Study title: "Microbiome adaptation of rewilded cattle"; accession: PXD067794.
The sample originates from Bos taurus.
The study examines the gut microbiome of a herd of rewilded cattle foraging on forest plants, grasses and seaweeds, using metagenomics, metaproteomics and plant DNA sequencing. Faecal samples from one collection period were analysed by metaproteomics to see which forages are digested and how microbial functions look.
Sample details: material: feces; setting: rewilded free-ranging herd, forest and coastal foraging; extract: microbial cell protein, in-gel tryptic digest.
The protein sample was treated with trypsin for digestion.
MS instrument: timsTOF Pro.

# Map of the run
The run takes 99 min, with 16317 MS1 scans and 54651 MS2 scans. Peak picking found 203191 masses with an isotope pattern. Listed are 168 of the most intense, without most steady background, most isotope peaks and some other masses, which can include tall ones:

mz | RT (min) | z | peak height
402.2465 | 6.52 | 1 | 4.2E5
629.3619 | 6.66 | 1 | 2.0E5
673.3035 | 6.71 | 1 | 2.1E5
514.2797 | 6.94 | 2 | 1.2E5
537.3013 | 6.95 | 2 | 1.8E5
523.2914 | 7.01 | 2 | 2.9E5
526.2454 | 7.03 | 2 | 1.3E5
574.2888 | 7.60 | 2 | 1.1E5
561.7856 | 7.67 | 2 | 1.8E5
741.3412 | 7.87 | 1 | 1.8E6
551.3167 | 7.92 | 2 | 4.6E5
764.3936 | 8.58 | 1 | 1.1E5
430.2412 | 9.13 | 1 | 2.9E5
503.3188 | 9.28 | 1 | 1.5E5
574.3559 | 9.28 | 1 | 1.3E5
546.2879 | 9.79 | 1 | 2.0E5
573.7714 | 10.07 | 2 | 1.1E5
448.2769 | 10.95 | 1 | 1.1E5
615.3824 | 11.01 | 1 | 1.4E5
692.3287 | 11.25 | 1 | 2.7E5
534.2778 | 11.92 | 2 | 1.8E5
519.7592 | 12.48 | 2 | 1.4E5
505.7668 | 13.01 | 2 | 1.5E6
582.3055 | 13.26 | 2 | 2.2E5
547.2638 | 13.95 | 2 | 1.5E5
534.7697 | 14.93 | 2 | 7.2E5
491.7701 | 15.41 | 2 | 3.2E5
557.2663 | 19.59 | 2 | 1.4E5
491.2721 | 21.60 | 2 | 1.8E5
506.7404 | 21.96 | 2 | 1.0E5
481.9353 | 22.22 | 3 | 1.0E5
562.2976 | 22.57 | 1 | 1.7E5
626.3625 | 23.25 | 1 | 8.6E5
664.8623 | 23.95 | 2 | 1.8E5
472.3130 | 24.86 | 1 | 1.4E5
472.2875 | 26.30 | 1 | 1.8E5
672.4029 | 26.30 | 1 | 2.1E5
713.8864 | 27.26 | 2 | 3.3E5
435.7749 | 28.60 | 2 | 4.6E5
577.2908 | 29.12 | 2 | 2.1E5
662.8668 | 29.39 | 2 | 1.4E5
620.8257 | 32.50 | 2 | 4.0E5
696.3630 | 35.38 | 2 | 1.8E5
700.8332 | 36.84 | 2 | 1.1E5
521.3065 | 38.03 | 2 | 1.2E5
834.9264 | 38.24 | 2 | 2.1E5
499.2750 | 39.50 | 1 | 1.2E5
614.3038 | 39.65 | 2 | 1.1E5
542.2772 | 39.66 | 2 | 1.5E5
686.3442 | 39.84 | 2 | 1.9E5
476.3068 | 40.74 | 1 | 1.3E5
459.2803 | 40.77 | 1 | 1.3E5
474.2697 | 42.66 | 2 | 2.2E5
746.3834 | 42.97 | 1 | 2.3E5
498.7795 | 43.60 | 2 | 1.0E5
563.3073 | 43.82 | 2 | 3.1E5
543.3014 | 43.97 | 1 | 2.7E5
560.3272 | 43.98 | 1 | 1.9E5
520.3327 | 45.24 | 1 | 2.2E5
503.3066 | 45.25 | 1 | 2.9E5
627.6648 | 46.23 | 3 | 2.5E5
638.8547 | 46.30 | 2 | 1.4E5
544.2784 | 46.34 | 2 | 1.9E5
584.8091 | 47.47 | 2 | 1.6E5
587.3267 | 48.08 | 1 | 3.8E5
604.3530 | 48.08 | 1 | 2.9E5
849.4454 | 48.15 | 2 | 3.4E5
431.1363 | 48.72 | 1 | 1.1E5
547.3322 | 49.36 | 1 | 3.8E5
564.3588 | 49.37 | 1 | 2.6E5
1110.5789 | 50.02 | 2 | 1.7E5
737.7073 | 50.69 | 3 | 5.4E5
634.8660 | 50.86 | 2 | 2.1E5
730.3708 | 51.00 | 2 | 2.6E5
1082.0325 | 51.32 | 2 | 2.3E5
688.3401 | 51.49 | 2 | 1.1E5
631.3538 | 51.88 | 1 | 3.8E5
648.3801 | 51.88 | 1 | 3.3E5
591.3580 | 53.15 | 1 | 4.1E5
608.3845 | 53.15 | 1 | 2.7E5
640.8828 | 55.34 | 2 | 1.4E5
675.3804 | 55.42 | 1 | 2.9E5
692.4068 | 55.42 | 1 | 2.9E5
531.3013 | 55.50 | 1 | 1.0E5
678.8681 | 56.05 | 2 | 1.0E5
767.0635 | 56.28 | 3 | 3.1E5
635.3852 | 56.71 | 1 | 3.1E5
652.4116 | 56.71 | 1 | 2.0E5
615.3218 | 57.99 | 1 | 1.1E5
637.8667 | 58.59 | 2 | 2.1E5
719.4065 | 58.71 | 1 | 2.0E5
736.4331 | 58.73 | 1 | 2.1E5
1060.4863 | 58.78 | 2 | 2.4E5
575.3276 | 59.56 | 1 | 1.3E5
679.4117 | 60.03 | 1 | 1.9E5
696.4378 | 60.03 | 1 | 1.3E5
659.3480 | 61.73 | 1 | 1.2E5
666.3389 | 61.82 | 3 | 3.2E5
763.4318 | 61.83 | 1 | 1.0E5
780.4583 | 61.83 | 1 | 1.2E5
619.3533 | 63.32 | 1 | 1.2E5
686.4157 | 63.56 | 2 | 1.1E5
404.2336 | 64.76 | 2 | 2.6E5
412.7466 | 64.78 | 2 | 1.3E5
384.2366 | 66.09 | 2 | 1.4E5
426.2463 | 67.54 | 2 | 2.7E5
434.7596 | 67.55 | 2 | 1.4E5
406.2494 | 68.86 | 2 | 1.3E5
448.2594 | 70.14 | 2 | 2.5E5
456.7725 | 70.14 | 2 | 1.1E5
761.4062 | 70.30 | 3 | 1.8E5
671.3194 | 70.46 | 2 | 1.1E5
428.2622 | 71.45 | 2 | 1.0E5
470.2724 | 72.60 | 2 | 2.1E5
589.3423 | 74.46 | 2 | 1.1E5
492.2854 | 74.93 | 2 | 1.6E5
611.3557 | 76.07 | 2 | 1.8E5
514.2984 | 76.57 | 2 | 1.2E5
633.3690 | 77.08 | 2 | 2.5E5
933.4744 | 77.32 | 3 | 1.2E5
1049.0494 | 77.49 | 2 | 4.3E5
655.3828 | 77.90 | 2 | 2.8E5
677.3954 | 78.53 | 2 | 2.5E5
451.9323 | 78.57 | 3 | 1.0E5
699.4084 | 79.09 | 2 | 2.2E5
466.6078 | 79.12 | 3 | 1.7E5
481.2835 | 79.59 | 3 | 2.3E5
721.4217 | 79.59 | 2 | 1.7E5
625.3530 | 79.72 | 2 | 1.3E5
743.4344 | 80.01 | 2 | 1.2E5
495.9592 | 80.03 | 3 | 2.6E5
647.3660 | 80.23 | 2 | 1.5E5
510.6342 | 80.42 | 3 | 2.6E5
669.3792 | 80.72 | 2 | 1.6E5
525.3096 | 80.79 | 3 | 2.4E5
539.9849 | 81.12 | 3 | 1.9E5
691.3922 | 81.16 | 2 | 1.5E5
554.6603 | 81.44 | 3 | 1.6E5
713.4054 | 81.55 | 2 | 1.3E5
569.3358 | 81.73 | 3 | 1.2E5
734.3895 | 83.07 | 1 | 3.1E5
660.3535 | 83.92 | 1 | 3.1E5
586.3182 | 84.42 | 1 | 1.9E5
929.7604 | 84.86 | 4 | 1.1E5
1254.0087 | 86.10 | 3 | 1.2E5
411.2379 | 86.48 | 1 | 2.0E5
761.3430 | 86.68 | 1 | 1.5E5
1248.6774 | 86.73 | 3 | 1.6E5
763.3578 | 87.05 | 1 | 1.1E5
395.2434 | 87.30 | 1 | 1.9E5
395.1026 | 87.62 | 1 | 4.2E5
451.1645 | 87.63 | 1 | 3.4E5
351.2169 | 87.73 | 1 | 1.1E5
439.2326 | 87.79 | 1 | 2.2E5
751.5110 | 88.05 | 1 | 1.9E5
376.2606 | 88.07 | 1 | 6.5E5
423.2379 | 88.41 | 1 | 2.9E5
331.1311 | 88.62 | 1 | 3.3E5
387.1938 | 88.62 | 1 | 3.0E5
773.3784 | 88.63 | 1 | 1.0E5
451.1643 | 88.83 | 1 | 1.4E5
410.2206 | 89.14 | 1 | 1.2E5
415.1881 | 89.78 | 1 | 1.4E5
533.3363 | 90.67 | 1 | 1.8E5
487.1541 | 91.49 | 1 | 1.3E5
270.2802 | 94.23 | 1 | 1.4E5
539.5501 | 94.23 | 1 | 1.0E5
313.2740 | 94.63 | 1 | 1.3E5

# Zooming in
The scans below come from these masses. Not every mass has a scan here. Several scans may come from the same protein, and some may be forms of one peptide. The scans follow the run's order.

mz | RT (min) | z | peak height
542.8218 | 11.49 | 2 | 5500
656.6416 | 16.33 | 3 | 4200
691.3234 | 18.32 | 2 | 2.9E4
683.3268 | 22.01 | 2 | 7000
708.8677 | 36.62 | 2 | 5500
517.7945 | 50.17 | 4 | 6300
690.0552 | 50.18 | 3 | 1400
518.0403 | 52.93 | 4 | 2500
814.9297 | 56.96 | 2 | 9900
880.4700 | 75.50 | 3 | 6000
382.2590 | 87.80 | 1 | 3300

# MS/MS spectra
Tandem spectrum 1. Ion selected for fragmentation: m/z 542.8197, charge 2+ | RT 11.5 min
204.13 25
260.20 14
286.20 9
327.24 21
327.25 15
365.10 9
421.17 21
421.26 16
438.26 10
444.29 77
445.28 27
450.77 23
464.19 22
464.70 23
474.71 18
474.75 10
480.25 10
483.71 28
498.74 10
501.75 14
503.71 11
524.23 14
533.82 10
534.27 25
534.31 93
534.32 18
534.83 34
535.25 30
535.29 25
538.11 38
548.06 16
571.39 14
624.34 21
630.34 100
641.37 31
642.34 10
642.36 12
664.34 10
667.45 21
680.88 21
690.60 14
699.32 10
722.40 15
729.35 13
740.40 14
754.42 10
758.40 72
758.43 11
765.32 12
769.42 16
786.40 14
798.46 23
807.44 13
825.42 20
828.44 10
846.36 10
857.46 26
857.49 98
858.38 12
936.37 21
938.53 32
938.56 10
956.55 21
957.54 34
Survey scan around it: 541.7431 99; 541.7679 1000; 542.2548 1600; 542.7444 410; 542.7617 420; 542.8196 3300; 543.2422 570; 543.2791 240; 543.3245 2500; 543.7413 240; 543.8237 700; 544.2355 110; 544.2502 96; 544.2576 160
Assigned peaks:
260.20 → y2
444.29 → y4
630.34 → y6
758.40 → y7
857.49 → y8
956.55 → y9
327.24 → b3
641.37 → b6
938.53 → b9
740.40 → y7-H2O
438.26 → b4-NH3
624.34 → b6-NH3
807.44 → b8-H2O
533.82 → parent-H2O(2+)
534.31 → parent-NH3(2+)
Best candidate: KVVQGEPSLK
ID confidence: 99%

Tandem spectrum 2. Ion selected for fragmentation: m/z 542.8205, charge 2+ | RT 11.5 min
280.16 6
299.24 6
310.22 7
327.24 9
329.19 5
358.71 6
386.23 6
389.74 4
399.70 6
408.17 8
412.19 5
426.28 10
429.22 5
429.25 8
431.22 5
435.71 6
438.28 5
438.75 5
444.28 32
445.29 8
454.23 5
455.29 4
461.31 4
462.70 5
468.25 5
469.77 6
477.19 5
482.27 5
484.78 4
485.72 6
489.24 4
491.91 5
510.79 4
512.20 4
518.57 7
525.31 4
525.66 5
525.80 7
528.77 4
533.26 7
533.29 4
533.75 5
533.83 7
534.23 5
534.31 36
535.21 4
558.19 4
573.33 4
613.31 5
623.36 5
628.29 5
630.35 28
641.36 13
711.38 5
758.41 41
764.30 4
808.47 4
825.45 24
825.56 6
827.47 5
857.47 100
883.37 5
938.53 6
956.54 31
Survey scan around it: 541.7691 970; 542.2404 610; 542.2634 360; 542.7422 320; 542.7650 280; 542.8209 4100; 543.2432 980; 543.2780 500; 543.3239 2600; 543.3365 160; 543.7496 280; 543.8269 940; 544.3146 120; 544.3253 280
The same precursor as scan 1 and at about the same time. The peaks in common include scan 1's b3, b6, b9, y4, y6, y7, y8 and y9.
Assigned peaks:
444.28 → y4
573.33 → y5
630.35 → y6
758.41 → y7
857.47 → y8
429.25 → y8(2+)
956.54 → y9
327.24 → b3
455.29 → b4
641.36 → b6
825.45 → b8
938.53 → b9
469.77 → b9(2+)
426.28 → y4-H2O
613.31 → y6-NH3
438.28 → b4-NH3
623.36 → b6-H2O
299.24 → a3
533.83 → parent-H2O(2+)
534.31 → parent-NH3(2+)
412.19 → int(QGEP)
Best candidate: KVVQGEPSLK
ID confidence: 99%

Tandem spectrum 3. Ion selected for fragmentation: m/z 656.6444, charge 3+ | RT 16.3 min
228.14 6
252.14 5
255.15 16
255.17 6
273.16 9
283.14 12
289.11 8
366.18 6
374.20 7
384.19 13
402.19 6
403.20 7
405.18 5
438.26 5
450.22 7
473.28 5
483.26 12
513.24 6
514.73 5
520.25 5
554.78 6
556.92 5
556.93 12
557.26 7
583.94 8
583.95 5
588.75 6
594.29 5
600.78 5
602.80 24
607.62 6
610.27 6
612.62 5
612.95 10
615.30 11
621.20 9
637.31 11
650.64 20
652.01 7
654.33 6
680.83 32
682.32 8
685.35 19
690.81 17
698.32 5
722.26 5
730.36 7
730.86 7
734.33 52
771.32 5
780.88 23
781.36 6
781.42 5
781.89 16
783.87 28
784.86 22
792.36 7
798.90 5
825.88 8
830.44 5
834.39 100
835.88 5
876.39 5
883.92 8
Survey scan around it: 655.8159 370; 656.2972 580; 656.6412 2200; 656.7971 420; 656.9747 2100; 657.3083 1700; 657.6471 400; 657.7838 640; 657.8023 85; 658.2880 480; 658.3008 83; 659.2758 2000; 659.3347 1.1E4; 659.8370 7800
Assigned peaks:
830.44 → y8
690.81 → y12(2+)
734.33 → y13(2+)
783.87 → y14(2+)
834.39 → y15(2+)
883.92 → y16(2+)
402.19 → b5
682.32 → b13(2+)
825.88 → y15-NH3(2+)
283.14 → b4-H2O
384.19 → b5-H2O
483.26 → b6-H2O
374.20 → a5
650.64 → parent-H2O(3+)
Best candidate: GGSVTVSC[+57.0215]P[+15.9949]YNPKDANSAK
ID confidence: 35%

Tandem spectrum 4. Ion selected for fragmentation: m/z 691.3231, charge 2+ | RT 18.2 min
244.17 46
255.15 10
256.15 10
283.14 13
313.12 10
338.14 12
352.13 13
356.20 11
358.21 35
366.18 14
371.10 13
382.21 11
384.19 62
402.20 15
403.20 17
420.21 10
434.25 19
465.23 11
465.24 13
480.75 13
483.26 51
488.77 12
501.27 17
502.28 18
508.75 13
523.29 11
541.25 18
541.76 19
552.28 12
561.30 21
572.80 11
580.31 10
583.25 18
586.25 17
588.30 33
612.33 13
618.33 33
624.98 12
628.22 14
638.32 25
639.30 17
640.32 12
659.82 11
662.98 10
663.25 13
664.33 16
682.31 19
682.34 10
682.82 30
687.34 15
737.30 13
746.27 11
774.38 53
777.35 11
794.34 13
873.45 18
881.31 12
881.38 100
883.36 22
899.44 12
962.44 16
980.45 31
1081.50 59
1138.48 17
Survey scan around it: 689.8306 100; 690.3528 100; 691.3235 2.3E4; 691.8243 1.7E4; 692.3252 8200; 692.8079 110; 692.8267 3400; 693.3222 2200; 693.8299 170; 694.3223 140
Assigned peaks:
244.17 → y2
358.21 → y3
794.34 → y6
881.38 → y7
980.45 → y8
1081.50 → y9
541.25 → y9(2+)
402.20 → b5
501.27 → b6
588.30 → b7
1138.48 → b11
962.44 → y8-H2O
283.14 → b4-H2O
384.19 → b5-H2O
483.26 → b6-H2O
682.31 → parent-H2O(2+)
682.82 → parent-NH3(2+)
541.76 → y9(2+) M+1
Best candidate: GGSVTVSC[+57.0215]P[+15.9949]YNPK
ID confidence: 70%

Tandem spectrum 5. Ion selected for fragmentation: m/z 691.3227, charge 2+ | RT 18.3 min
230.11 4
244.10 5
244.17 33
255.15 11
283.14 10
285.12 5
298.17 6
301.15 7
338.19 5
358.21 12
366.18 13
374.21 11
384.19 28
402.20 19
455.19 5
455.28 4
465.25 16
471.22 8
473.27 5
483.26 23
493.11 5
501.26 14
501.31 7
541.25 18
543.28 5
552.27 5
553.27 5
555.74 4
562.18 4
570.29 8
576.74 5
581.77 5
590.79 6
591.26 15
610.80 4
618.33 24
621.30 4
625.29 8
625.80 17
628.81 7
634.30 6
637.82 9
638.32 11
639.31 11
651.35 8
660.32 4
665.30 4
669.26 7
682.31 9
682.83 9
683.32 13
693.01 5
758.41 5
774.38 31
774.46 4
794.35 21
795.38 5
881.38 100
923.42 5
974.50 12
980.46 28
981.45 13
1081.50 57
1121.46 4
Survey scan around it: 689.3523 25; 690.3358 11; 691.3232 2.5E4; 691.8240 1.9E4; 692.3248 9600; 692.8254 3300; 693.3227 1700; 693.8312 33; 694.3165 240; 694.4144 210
Assigned peaks:
244.17 → y2
358.21 → y3
794.35 → y6
881.38 → y7
980.46 → y8
1081.50 → y9
541.25 → y9(2+)
590.79 → y10(2+)
634.30 → y11(2+)
301.15 → b4
402.20 → b5
501.26 → b6
581.77 → y10-H2O(2+)
625.29 → y11-H2O(2+)
283.14 → b4-H2O
384.19 → b5-H2O
483.26 → b6-H2O
570.29 → b7-H2O
1121.46 → b11-NH3
473.27 → a6
682.31 → parent-H2O(2+)
Best candidate: GGSVTVSC[+57.0215]P[+15.9949]YNPK
ID confidence: 70%

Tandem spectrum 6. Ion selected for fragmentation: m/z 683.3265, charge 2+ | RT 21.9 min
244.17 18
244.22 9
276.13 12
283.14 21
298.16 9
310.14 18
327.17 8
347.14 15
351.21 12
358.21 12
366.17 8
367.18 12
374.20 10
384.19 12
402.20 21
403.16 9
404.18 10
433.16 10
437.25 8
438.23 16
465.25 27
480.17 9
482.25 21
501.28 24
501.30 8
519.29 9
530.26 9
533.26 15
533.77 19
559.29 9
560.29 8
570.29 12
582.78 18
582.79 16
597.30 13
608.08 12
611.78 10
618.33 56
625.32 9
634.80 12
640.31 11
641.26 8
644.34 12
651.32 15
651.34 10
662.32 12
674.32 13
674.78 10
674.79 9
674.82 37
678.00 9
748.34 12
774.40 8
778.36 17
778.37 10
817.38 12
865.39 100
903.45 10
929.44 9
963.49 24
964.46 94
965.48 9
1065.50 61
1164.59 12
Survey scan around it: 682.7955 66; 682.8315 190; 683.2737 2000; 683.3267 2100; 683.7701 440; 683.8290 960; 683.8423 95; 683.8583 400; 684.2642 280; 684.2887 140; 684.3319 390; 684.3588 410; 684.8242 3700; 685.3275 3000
Assigned peaks:
244.17 → y2
358.21 → y3
618.33 → y5
778.36 → y6
865.39 → y7
964.46 → y8
1065.50 → y9
533.26 → y9(2+)
1164.59 → y10
582.79 → y10(2+)
402.20 → b5
501.28 → b6
748.34 → b8
283.14 → b4-H2O
384.19 → b5-H2O
570.29 → b7-H2O
674.32 → parent-H2O(2+)
674.82 → parent-NH3(2+)
533.77 → y9(2+) M+1
Best candidate: GGSVTVSC[+57.0215]PYNPK
ID confidence: 99%

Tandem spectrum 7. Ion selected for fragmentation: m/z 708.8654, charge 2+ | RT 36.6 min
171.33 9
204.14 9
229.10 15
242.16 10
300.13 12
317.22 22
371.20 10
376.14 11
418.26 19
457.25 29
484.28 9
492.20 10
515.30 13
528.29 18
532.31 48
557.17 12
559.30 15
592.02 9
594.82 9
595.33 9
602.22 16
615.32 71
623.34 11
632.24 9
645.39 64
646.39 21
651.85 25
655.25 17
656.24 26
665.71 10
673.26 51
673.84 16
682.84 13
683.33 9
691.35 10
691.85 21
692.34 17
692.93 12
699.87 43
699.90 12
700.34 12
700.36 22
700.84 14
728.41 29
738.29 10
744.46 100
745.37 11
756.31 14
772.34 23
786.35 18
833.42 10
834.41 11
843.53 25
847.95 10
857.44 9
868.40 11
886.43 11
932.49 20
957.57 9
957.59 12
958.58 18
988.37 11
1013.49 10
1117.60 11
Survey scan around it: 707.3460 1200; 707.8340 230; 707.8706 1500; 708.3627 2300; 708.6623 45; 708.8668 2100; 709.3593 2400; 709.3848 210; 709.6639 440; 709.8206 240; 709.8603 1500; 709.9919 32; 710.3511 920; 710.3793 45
Assigned peaks:
317.22 → y3
418.26 → y4
532.31 → y5
645.39 → y6
744.46 → y7
843.53 → y8
957.57 → y9
1117.60 → y10
559.30 → y10(2+)
594.82 → y11(2+)
623.34 → y12(2+)
651.85 → y13(2+)
229.10 → b3
300.13 → b4
673.26 → b7
772.34 → b8
557.17 → b6-NH3
655.25 → b7-H2O
656.24 → b7-NH3
868.40 → b9-NH3
699.87 → parent-H2O(2+)
700.36 → parent-NH3(2+)
Best candidate: NGGAC[+57.0215]NVVINTLGK
ID confidence: 99%

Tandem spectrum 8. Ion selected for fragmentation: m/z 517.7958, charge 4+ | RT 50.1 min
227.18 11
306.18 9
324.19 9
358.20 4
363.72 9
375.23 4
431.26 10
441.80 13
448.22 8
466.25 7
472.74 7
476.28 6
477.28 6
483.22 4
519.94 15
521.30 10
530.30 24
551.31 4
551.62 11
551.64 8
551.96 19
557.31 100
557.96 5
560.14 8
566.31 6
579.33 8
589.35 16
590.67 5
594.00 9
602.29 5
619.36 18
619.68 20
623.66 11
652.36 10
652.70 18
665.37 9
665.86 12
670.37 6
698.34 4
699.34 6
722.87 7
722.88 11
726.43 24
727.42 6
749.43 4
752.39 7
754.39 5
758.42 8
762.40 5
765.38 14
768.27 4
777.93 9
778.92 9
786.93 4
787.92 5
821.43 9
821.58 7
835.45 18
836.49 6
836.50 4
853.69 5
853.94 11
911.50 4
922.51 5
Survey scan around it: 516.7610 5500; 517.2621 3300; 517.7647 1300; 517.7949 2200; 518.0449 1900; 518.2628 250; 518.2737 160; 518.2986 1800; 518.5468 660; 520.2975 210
Assigned peaks:
375.23 → y3
476.28 → y4
726.43 → y6
363.72 → y6(2+)
530.30 → y9(2+)
665.37 → y12(2+)
722.88 → y13(2+)
786.93 → y14(2+)
835.45 → y15(2+)
557.31 → y15(3+)
652.36 → y18(3+)
358.20 → y3-NH3
521.30 → y9-H2O(2+)
777.93 → y14-H2O(2+)
652.70 → y18(3+) M+1
Best candidate: IVSVPKDNGVFSVHITSLR
ID confidence: 99%

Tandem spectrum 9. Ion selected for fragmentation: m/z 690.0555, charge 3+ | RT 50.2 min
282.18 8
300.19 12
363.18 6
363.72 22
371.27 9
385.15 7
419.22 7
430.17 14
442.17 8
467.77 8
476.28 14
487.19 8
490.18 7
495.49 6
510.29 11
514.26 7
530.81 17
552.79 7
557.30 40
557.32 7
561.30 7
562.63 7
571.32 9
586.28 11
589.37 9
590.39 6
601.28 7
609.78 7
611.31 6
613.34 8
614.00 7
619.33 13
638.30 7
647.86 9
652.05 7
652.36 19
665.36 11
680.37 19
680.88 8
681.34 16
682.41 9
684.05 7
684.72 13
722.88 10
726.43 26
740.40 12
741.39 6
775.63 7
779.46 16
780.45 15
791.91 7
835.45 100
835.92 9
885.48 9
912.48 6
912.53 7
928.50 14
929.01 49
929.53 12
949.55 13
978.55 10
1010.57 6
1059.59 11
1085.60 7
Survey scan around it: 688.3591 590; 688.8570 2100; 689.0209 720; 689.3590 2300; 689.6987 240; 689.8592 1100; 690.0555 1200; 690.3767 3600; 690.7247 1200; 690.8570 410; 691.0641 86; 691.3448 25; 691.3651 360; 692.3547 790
The same neutral mass as scan 8, at another charge and at about the same time. The peaks in common include that scan's y4, y6, y6(2+), y12(2+), y13(2+), y15(2+) and y18(3+).
Assigned peaks:
476.28 → y4
589.37 → y5
726.43 → y6
363.72 → y6(2+)
912.53 → y8
1059.59 → y9
665.36 → y12(2+)
722.88 → y13(2+)
835.45 → y15(2+)
928.50 → y17(2+)
619.33 → y17(3+)
652.36 → y18(3+)
300.19 → b3
740.40 → b14(2+)
571.32 → y10-NH3(2+)
282.18 → b3-H2O
613.34 → b12-H2O(2+)
684.05 → parent-H2O(3+)
611.31 → int(PKDNGV)
Best candidate: IVSVPKDNGVFSVHITSLR
ID confidence: 99%

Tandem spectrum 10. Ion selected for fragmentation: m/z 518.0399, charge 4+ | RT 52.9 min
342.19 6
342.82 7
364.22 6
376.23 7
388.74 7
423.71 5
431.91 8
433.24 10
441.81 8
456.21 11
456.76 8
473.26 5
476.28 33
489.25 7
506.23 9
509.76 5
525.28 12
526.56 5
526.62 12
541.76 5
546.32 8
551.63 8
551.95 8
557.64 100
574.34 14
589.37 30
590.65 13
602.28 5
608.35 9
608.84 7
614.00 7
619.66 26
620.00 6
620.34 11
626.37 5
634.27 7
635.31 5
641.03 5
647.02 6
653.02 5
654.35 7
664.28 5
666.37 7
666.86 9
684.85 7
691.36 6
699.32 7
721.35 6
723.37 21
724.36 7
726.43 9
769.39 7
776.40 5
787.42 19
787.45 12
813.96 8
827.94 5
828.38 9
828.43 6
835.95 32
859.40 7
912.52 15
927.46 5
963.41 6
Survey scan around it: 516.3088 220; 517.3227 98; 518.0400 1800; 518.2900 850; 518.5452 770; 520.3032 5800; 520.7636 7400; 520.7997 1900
Against scan 8, the neutral mass is about 0.98 Da heavier. Recurring here: that scan's y4 and y6. Shifted by that mass, divided by the ion's charge: that scan's y13(2+) to 723.37, y14(2+) to 787.42, y15(2+) to 835.95, y15(3+) to 557.64.
Assigned peaks:
476.28 → y4
589.37 → y5
726.43 → y6
912.52 → y8
456.76 → y8(2+)
608.35 → y11(2+)
723.37 → y13(2+)
787.42 → y14(2+)
525.28 → y14(3+)
835.95 → y15(2+)
557.64 → y15(3+)
590.65 → y16(3+)
619.66 → y17(3+)
433.24 → int(VFSV)
Best candidate: IVSVPKDN[+0.9840]GVFSVHITSLR
ID confidence: 85%

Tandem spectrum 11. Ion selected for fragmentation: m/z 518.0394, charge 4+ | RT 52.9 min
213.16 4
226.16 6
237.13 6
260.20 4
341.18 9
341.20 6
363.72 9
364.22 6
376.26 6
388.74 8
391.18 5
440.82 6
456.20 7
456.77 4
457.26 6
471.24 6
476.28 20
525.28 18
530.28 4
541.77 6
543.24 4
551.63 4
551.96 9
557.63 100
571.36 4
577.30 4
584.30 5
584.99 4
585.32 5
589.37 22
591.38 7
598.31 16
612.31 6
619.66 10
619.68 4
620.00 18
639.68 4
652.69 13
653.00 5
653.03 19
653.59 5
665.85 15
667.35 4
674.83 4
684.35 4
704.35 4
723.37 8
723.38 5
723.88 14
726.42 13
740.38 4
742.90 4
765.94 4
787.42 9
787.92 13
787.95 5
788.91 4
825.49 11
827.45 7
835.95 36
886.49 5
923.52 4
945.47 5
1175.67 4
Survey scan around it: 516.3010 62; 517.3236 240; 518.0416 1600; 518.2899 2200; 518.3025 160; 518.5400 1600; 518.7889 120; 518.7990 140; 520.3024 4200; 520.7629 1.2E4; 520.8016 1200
The same precursor as scan 10 and at about the same time. Shared peaks include scan 10's y5, y6, y13(2+), y14(2+), y14(3+), y15(2+), y15(3+) and y17(3+).
Assigned peaks:
476.28 → y4
589.37 → y5
726.42 → y6
363.72 → y6(2+)
825.49 → y7
456.77 → y8(2+)
665.85 → y12(2+)
723.37 → y13(2+)
787.42 → y14(2+)
525.28 → y14(3+)
835.95 → y15(2+)
557.63 → y15(3+)
619.66 → y17(3+)
652.69 → y18(3+)
213.16 → b2
571.36 → y5-H2O
788.91 → b15-NH3(2+)
237.13 → int(VH)
341.18 → int(PKD)
620.00 → y17(3+) M+1
653.03 → y18(3+) M+1
787.92 → y14(2+) M+1
Best candidate: IVSVPKDN[+0.9840]GVFSVHITSLR
ID confidence: 90%

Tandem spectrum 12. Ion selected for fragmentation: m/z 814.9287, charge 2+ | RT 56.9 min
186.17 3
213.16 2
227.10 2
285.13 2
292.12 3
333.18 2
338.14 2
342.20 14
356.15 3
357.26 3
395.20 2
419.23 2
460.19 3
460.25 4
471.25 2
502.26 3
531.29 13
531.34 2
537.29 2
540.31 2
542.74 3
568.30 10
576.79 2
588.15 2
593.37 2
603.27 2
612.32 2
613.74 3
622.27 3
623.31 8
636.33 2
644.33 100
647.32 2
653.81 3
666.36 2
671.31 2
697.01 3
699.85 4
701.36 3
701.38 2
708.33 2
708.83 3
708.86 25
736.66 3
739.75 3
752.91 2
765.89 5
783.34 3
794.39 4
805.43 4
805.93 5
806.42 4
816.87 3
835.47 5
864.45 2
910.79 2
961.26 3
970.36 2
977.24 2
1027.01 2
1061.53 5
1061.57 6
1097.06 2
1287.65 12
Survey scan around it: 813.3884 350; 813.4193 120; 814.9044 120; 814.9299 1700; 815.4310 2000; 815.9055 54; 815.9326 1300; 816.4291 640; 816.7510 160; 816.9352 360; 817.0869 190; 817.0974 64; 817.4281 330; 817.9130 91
Assigned peaks:
460.25 → y4
623.31 → y5
835.47 → y7
1061.57 → y9
531.29 → y9(2+)
1287.65 → y11
644.33 → y11(2+)
708.86 → y12(2+)
213.16 → b2
342.20 → b3
568.30 → b5
794.39 → b7
699.85 → y12-H2O(2+)
805.93 → parent-H2O(2+)
806.42 → parent-NH3(2+)
227.10 → int(EP)
356.15 → int(EPE)
Best candidate: VLEPEPELVYGDLR
ID confidence: 85%

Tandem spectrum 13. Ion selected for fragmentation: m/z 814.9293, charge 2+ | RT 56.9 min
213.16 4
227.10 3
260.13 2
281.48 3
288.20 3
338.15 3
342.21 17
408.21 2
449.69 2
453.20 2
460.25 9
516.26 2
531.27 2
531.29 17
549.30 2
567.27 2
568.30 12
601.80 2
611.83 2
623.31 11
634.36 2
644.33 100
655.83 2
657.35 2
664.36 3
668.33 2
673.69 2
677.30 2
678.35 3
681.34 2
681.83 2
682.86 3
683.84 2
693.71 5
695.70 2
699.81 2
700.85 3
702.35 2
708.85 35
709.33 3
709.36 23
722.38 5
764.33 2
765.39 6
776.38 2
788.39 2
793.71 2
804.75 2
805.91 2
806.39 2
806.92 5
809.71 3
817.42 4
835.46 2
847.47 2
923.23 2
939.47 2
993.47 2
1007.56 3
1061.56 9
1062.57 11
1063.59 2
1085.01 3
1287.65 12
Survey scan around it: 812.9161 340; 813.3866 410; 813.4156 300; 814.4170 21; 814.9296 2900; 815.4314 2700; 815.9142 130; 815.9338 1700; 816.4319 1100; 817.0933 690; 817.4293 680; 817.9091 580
Same precursor as scan 12 and at about the same time. The peaks in common include that scan's y4, y5, y7, y9, y9(2+), y11, y11(2+) and y12(2+).
Assigned peaks:
288.20 → y2
460.25 → y4
623.31 → y5
722.38 → y6
835.46 → y7
1061.56 → y9
531.29 → y9(2+)
1287.65 → y11
644.33 → y11(2+)
708.85 → y12(2+)
765.39 → y13(2+)
213.16 → b2
568.30 → b5
776.38 → b7-H2O
805.91 → parent-H2O(2+)
227.10 → int(EP)
453.20 → int(EPEP)
1062.57 → y9 M+1
Best candidate: VLEPEPELVYGDLR
ID confidence: 99%

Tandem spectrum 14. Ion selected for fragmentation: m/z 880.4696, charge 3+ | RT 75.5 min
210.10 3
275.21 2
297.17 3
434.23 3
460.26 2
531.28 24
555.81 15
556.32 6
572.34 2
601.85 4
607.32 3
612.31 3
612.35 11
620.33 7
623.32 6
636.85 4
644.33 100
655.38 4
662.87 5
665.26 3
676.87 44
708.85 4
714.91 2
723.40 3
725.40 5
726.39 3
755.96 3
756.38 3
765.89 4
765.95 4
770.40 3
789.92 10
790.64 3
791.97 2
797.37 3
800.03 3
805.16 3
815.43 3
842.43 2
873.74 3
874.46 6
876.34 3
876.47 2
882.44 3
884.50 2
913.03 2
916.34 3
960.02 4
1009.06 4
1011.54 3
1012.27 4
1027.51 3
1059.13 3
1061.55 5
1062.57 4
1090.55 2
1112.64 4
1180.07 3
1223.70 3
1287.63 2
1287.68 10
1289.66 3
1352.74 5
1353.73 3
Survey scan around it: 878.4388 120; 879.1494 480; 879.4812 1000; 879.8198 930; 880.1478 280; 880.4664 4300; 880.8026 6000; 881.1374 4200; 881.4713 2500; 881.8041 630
Compared with scan 13, the neutral mass is about 1010.54 Da heavier. The peaks in common include scan 13's y5, y9, y9(2+), y11(2+) and y12(2+). Moved by the same mass: scan 13's b2 to 1223.70 (b11 here).
Assigned peaks:
623.32 → y5
1061.55 → y9
531.28 → y9(2+)
644.33 → y11(2+)
708.85 → y12(2+)
655.38 → b6
770.40 → b7
1011.54 → b9
555.81 → b10(2+)
1223.70 → b11
612.35 → b11(2+)
1352.74 → b12
676.87 → b12(2+)
725.40 → b13(2+)
789.92 → b14(2+)
756.38 → y13-H2O(2+)
874.46 → parent-H2O(3+)
Best candidate: ADKINIDLQVLEPEPELVYGDLR
ID confidence: 90%

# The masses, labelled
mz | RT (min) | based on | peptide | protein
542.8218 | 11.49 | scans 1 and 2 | KVVQGEPSLK | PIGR
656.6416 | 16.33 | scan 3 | GGSVTVSC[+57.0215]P[+15.9949]YNPKDANSAK (only a guess) | PIGR, if the peptide is right
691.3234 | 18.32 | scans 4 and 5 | GGSVTVSC[+57.0215]P[+15.9949]YNPK (uncertain) | PIGR, if the peptide is right
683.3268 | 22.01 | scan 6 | GGSVTVSC[+57.0215]PYNPK | PIGR
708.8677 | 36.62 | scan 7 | NGGAC[+57.0215]NVVINTLGK | PIGR
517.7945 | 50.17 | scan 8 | IVSVPKDNGVFSVHITSLR | PIGR
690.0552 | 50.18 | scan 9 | IVSVPKDNGVFSVHITSLR | PIGR
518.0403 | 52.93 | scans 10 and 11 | IVSVPKDN[+0.9840]GVFSVHITSLR | PIGR
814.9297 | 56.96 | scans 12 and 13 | VLEPEPELVYGDLR | PIGR
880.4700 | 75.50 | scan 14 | ADKINIDLQVLEPEPELVYGDLR | PIGR
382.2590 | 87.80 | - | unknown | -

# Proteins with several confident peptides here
- Scans 1, 2, 6, 7, 8, 9, 10, 11, 12, 13 and 14: 6 peptides of Polymeric immunoglobulin receptor (PIGR, P81265). These scans cover residues 228-250, 275-288, 297-315, 363-375 and 455-464 of its 757 residues. Scans 3, 4 and 5 may belong here too.